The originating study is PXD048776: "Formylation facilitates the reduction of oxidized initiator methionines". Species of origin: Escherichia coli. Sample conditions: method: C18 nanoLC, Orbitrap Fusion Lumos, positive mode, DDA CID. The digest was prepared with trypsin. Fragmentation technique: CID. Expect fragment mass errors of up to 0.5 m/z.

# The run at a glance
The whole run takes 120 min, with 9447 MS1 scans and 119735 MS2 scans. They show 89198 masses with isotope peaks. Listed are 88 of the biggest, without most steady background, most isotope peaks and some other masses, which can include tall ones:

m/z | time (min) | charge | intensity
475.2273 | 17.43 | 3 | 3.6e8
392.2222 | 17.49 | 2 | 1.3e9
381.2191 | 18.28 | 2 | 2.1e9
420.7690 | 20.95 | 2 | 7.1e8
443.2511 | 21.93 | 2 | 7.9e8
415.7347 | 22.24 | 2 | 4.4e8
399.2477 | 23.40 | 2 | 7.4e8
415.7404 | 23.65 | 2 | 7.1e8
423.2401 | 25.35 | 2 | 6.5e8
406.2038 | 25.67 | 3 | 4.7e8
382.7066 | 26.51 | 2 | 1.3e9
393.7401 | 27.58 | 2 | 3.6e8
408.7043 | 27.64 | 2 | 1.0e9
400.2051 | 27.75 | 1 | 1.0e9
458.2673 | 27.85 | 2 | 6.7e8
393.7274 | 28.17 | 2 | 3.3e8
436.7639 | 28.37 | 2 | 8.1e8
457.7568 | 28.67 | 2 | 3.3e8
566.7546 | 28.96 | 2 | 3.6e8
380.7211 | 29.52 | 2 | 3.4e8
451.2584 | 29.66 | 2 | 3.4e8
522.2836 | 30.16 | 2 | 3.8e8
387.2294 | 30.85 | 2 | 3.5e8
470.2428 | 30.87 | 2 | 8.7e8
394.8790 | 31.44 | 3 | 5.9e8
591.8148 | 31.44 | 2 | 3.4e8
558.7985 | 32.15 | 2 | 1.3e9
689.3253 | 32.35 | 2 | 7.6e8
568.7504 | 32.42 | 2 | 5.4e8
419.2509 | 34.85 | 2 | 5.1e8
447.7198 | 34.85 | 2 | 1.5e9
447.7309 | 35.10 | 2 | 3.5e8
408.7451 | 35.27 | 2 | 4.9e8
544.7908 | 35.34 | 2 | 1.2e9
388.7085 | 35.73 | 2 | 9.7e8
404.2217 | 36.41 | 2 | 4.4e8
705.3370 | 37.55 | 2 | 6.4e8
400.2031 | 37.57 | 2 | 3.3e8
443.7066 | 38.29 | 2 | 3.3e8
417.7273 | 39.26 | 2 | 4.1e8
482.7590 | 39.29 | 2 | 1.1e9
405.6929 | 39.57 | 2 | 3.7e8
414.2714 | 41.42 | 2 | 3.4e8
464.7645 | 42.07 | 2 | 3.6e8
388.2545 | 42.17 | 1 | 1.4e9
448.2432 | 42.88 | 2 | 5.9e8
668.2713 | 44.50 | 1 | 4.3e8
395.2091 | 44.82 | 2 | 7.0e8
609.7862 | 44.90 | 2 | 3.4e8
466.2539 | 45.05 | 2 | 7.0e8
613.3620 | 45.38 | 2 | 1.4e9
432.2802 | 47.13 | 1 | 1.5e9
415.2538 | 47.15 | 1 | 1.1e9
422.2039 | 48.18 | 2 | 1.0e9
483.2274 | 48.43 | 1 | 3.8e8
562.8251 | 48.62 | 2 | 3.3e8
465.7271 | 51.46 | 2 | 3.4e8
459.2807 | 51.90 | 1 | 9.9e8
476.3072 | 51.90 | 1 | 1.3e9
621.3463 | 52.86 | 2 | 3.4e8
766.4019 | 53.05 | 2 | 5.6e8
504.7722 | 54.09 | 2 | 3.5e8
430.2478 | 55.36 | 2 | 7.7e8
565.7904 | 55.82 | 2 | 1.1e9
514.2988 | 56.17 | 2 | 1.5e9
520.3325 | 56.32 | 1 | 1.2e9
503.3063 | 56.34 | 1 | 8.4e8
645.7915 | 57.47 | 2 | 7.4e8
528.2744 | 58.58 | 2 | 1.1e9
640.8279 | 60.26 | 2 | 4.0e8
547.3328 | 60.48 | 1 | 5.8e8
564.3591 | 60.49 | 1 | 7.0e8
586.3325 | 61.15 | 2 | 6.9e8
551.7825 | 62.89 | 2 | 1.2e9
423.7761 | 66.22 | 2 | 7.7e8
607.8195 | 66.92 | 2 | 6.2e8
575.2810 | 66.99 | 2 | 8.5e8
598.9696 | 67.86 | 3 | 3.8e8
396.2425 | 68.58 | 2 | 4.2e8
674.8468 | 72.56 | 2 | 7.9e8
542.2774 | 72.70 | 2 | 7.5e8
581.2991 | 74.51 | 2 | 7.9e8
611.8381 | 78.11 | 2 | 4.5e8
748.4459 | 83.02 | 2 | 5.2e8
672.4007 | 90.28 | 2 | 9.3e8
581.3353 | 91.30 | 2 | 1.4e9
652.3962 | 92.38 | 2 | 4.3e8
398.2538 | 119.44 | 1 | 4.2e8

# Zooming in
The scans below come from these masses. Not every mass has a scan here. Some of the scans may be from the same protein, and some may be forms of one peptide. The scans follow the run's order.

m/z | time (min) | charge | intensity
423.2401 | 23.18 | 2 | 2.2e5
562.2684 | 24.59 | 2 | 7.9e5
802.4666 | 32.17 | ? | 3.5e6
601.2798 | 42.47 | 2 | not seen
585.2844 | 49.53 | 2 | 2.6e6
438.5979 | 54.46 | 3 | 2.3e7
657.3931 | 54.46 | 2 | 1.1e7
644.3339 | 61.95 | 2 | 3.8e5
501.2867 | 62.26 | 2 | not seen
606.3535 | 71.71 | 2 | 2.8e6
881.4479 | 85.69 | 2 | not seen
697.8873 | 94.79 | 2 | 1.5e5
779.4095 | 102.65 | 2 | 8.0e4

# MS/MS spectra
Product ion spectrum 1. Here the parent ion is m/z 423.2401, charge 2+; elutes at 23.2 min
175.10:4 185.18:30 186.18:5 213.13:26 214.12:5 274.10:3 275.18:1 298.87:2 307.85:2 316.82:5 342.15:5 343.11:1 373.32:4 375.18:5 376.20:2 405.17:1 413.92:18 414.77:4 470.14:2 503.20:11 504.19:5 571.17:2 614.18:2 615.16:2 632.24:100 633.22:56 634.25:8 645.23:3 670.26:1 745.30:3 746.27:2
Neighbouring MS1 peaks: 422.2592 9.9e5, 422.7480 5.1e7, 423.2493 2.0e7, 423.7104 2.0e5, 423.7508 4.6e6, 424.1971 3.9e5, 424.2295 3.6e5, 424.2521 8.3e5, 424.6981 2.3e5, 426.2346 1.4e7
Best candidate: VIEQ(+0.98)TVR (prob. 40%) or VIEQTVR selected as M+1 (prob. 30%)
Deamidation and a 13C precursor both add about 1 Da.
Annotated peaks (first sequence): 633.22 (y5), 185.18 (a2), 213.13 (b2), 413.92 (p-H2O^2), 634.25 (y5+i), 342.15 (b3), 375.18 (y3), 175.10 (y1), 274.10 (y2), 615.16 (y5-H2O), 376.20 (y3+i)

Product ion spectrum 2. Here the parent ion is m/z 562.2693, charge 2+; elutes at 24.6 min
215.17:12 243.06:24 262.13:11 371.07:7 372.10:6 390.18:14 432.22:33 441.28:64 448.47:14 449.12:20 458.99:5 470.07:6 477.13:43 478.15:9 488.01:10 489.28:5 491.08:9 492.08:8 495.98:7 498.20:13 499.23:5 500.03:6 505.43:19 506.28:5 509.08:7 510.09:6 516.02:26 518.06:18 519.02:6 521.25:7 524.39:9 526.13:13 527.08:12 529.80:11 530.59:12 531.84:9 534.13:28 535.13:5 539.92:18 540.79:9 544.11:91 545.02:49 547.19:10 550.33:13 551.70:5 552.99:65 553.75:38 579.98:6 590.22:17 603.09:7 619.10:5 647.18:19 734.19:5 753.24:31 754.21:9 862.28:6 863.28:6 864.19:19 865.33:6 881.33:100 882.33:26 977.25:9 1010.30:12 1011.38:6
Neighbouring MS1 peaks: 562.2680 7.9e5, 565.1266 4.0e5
Best candidate: IEQM(+31.99)LSQDK (prob. 90%)
Annotated peaks: 881.33 (y7), 552.99 (p-H2O^2), 441.28 (y7^2), 477.13 (y4), 432.22 (y7-H2O^2), 753.24 (y6), 534.13 (b4), 882.33 (y7+i), 243.06 (b2), 647.18 (b5), 590.22 (y5), 390.18 (y3), 1010.30 (y8), 215.17 (a2), 262.13 (y2), 478.15 (y4+i), 977.25 (b8), 754.21 (y6+i), 371.07 (b3), 863.28 (y7-H2O), 862.28 (b7), 1011.38 (y8+i), 734.19 (b6), 535.13 (b4+i)

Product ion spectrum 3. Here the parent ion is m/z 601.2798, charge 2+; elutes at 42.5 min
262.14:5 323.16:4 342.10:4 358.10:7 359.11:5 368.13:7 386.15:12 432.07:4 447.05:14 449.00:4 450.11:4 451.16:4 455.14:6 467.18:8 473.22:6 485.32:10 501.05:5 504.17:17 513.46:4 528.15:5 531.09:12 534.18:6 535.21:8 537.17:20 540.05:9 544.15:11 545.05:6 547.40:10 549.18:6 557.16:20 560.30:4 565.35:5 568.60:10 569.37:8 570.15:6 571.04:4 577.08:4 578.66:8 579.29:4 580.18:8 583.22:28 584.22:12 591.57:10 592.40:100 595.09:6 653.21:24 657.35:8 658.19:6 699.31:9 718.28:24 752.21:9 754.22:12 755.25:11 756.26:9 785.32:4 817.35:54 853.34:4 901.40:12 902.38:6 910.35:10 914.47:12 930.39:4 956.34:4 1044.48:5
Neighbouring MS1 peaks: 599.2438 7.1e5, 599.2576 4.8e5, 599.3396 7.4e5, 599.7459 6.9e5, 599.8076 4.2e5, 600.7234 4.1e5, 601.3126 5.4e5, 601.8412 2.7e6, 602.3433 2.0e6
Best candidate: GAYGTVIM(+31.99)DSR (prob. 90%)
Annotated peaks: 592.40 (p-H2O^2), 653.21 (y5), 537.17 (y9^2), 531.09 (b6-H2O), 910.35 (y8), 752.21 (y6), 540.05 (y4), 549.18 (b6), 262.14 (y2), 853.34 (y7), 450.11 (b5), 432.07 (b5-H2O)

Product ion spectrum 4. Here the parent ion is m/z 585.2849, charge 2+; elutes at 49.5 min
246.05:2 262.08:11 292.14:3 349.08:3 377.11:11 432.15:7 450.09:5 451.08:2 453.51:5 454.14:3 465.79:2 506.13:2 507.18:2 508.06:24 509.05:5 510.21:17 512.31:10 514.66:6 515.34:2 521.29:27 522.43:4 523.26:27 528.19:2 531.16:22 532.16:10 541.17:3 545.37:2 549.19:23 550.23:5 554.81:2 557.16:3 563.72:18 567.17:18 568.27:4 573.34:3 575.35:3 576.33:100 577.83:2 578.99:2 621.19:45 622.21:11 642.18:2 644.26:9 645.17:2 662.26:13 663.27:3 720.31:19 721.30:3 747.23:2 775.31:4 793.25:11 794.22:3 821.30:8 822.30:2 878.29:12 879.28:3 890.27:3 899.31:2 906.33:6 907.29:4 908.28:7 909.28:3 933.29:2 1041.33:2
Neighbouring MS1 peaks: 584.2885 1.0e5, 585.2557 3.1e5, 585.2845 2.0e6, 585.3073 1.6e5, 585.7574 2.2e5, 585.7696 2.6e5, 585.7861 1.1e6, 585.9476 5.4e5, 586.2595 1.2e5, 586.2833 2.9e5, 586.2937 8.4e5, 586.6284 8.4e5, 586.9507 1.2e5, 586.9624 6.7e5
Against scan 3, this peptide measures about 31.99 Da lighter. The peaks in common include scan 3's b5, b6 and y2. Moved by the same mass: scan 3's y4 to 508.06, y5 to 621.19, y6 to 720.31, y7 to 821.30, y8 to 878.29.
Best candidate: GAYGTVIMDSR (prob. 99%)
Annotated peaks: 576.33 (p-H2O^2), 621.19 (y5), 521.29 (y9^2), 508.06 (y4), 549.19 (b6), 531.16 (b6-H2O), 720.31 (y6), 662.26 (b7), 878.29 (y8), 377.11 (y3), 262.08 (y2), 622.21 (y5+i), 793.25 (b8), 532.16 (b6-H2O+i), 512.31 (y9-H2O^2), 644.26 (b7-H2O), 821.30 (y7), 908.28 (b9), 432.15 (b5-H2O), 550.23 (b6+i), 509.05 (y4+i), 450.09 (b5), 775.31 (b8-H2O), 721.30 (y6+i), 879.28 (y8+i), 890.27 (b9-H2O), 909.28 (b9+i), 794.22 (b8+i), 292.14 (b3), 663.27 (b7+i), 349.08 (b4), 451.08 (b5+i), 822.30 (y7+i), 645.17 (b7-H2O+i)

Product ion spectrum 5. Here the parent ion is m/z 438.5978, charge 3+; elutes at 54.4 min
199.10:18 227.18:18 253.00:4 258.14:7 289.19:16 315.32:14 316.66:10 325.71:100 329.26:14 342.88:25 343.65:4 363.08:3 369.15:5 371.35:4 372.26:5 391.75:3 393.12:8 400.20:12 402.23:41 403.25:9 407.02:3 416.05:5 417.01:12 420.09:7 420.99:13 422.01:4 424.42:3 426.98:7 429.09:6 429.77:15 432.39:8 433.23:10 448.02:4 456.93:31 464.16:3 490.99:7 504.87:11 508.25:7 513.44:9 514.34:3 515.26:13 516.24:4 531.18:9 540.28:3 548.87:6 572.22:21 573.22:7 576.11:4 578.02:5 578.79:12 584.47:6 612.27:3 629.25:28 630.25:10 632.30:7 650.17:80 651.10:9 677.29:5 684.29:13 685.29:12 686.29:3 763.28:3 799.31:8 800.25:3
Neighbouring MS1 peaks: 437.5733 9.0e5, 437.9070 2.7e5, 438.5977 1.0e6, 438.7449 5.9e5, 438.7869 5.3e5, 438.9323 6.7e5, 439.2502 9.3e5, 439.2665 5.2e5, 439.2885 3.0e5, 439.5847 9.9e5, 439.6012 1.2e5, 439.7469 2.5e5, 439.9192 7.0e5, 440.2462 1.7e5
Best candidate: KLADSGLNIIAAK (prob. 99%)
Annotated peaks: 402.23 (y4), 456.93 (b9^2), 629.25 (y6), 572.22 (b6), 289.19 (y3), 315.32 (y6^2), 515.26 (y5 or b5), 630.25 (y6+i), 513.44 (b10^2), 403.25 (y4+i), 799.31 (b8 or y8), 573.22 (b6+i), 548.87 (b11^2)

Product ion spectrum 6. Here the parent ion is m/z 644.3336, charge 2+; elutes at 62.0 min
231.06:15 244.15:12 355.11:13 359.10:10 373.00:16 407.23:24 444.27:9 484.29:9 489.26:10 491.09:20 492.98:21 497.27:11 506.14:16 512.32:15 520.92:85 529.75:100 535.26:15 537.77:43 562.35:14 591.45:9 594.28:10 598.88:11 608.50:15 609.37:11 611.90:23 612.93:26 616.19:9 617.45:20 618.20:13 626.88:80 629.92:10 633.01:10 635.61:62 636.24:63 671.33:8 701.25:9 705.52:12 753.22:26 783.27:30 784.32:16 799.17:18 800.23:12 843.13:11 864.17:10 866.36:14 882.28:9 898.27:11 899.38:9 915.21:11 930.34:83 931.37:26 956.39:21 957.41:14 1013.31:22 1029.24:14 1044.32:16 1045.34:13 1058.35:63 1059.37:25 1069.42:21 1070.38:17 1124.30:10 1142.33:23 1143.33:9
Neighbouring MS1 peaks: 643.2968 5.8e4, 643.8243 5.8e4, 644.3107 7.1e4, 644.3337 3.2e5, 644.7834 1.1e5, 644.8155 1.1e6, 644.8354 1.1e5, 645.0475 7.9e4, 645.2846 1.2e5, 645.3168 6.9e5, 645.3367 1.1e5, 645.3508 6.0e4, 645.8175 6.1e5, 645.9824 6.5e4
Best candidate: AM(+15.99)LGDLNIAEPK (prob. 99%)
Annotated peaks: 636.24 (p-NH3^2), 635.61 (p-H2O^2), 1069.42 (y10), 956.39 (y9), 1070.38 (y10+i), 1044.32 (b10), 373.00 (y3), 535.26 (y10^2), 957.41 (y9+i), 355.11 (y3-H2O), 1045.34 (b10+i), 244.15 (y2), 898.27 (b9-NH3), 915.21 (b9), 444.27 (y4), 671.33 (y6)

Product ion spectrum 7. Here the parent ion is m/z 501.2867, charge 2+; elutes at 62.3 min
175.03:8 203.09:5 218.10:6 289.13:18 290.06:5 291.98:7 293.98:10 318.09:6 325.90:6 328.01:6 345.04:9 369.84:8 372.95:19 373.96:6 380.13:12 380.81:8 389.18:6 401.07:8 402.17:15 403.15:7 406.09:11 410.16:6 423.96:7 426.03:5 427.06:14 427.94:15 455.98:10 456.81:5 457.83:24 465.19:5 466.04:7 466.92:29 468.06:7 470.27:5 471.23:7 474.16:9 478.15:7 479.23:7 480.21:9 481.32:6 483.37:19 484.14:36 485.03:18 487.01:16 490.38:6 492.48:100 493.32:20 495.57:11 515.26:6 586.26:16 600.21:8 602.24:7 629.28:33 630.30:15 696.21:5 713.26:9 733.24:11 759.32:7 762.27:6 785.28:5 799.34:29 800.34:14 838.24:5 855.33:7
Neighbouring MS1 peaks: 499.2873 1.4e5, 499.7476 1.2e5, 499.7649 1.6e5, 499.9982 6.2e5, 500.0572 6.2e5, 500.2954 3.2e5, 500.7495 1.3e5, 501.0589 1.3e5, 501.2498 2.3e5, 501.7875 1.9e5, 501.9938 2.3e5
Relative to scan 5, this peptide measures about 312.21 Da lighter. The peaks in common include scan 5's y3, y4 and y6.
Best candidate: DSGLNIIAAK (prob. 99%)
Annotated peaks: 492.48 (p-H2O^2), 629.28 (y6), 799.34 (y8), 372.95 (b4), 289.13 (y3), 487.01 (b5), 630.30 (y6+i), 402.17 (y4), 800.34 (y8+i), 713.26 (b7), 345.04 (a4), 175.03 (a2), 600.21 (b6), 855.33 (b9), 218.10 (y2), 373.96 (b4+i), 515.26 (y5), 838.24 (b9-NH3), 203.09 (b2), 696.21 (b7-NH3)

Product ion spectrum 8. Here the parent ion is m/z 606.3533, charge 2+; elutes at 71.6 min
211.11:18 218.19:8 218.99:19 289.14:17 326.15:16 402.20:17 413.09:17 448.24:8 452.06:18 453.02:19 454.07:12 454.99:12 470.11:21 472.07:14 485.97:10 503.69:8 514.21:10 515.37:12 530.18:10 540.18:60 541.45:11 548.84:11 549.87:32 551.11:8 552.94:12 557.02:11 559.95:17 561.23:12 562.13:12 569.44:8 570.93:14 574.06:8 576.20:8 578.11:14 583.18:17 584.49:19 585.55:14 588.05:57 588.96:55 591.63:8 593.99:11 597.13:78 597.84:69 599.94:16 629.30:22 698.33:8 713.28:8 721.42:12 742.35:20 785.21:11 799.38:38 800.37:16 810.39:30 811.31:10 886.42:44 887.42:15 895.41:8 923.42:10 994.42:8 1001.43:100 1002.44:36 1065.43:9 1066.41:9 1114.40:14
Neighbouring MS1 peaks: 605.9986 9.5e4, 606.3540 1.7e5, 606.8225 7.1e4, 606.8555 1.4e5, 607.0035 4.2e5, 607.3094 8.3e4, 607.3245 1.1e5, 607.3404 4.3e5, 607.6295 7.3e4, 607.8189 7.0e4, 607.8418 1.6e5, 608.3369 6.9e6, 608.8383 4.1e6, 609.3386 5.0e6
Compared with scan 5, this peptide measures about 102.08 Da lighter. Recurring here: scan 5's y3, y4 and y6. Shifted by that mass: that scan's b6 to 470.11 (b5 here).
Best candidate: (+26.02)-LADSGLNIIAAK (prob. 80%)
Annotated peaks: 1001.43 (y10), 597.13 (p-H2O^2), 886.42 (y9), 799.38 (y8), 1002.44 (y10+i), 810.39 (b8), 629.30 (y6), 470.11 (b5), 742.35 (y7), 211.11 (b2), 452.06 (b5-H2O), 583.18 (b6), 413.09 (b4), 402.20 (y4), 289.14 (y3), 326.15 (b3), 800.37 (y8+i), 887.42 (y9+i), 515.37 (y5), 923.42 (b9), 811.31 (b8+i), 1065.43 (b11), 895.41 (a9), 218.19 (y2), 994.42 (b10)

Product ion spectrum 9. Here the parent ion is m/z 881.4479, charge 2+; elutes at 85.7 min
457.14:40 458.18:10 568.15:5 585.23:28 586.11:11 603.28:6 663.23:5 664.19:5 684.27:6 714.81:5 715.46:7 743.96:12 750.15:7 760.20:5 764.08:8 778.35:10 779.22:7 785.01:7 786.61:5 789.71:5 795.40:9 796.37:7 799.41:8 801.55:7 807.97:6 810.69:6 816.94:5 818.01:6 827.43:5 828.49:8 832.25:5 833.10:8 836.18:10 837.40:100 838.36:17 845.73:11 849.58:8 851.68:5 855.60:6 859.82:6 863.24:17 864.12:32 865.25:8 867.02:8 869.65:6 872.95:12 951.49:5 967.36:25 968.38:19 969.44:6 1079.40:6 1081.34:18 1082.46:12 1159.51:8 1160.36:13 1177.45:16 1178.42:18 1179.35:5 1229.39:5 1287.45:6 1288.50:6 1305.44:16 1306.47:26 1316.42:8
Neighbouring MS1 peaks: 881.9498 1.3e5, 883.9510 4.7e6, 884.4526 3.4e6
Best candidate: SFVLSFNPADVQPNAR (prob. 99%)
Annotated peaks: 457.14 (y4), 585.23 (y5), 967.36 (y9), 968.38 (y9+i), 1081.34 (y10), 1177.45 (b11), 1305.44 (b12), 1160.36 (b11-NH3), 1082.46 (y10+i), 586.11 (y5+i), 458.18 (y4+i), 778.35 (b7-NH3), 795.40 (b7), 799.41 (y7), 1159.51 (b11-H2O), 1287.45 (b12-H2O), 684.27 (y6), 714.81 (y13^2), 568.15 (y5-NH3), 663.23 (b6-H2O)

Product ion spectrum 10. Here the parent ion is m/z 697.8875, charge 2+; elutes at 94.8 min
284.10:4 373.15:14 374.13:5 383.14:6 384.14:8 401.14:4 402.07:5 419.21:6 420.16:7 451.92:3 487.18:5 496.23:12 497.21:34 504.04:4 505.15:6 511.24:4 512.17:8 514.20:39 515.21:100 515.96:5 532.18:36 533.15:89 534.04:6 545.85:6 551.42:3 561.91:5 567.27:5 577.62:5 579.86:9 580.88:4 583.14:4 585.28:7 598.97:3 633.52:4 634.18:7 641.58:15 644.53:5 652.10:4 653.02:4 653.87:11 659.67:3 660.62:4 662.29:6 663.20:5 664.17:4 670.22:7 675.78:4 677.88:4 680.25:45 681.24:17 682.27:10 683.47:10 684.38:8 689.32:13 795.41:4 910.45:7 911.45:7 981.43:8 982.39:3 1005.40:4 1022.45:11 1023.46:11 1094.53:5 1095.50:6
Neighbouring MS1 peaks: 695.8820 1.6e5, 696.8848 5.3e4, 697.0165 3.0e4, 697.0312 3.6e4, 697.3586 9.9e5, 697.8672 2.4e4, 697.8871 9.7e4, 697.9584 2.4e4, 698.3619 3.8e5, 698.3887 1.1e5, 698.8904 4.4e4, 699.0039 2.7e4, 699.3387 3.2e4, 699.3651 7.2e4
Best candidate: WNLADLPIVPEK (prob. 90%)
Annotated peaks: 373.15 (y3), 1022.45 (b9), 981.43 (y9), 585.28 (y5), 910.45 (y8), 567.27 (y5-H2O), 1094.53 (y10), 374.13 (y3+i), 583.14 (b5-NH3), 795.41 (y7), 284.10 (b2-NH3), 1005.40 (b9-NH3), 982.39 (y9+i)

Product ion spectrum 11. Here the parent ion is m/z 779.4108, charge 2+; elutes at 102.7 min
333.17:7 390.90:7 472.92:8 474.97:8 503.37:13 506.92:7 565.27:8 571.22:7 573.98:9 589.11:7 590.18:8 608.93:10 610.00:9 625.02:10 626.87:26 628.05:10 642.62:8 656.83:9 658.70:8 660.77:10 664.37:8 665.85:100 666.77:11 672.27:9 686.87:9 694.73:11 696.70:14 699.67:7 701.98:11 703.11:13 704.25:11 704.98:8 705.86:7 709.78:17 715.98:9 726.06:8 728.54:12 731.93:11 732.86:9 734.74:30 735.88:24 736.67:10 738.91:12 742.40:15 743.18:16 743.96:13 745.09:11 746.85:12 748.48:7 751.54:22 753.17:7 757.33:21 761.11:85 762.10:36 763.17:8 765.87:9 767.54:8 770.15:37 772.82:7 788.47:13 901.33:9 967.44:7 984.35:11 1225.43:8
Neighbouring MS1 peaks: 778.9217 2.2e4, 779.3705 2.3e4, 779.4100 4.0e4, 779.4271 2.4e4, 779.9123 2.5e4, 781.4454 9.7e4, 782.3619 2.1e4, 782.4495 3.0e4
Best candidate: no peptide assigned

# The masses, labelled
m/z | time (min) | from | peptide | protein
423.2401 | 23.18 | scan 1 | VIEQ(+0.98)TVR (only a guess) | accD, if the peptide is right
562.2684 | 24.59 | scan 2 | IEQM(+31.99)LSQDK | glmS
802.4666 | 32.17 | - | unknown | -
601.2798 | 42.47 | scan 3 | GAYGTVIM(+31.99)DSR | glmS
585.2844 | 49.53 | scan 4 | GAYGTVIMDSR | glmS
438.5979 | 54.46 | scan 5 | KLADSGLNIIAAK | sucC
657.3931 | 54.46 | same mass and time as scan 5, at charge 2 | KLADSGLNIIAAK | sucC
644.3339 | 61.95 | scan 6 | AM(+15.99)LGDLNIAEPK | accD
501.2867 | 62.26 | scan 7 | DSGLNIIAAK | sucC
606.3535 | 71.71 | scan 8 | (+26.02)-LADSGLNIIAAK (uncertain) | sucC, if the peptide is right
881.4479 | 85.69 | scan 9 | SFVLSFNPADVQPNAR | ybaY
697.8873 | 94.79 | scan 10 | WNLADLPIVPEK | topB
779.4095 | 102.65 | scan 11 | unknown | -

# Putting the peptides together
- Scans 2, 3 and 4: 2 peptides of Glutamine--fructose-6-phosphate aminotransferase [isomerizing] (glmS, Q8XEG2). These scans cover residues 155-165 and 445-453 of its 609 residues.
- Scans 5 and 7: 2 peptides of Succinate--CoA ligase [ADP-forming] subunit beta (sucC, P0A838). These scans cover residues 360-372 of its 388 residues. Scan 8 may belong here too.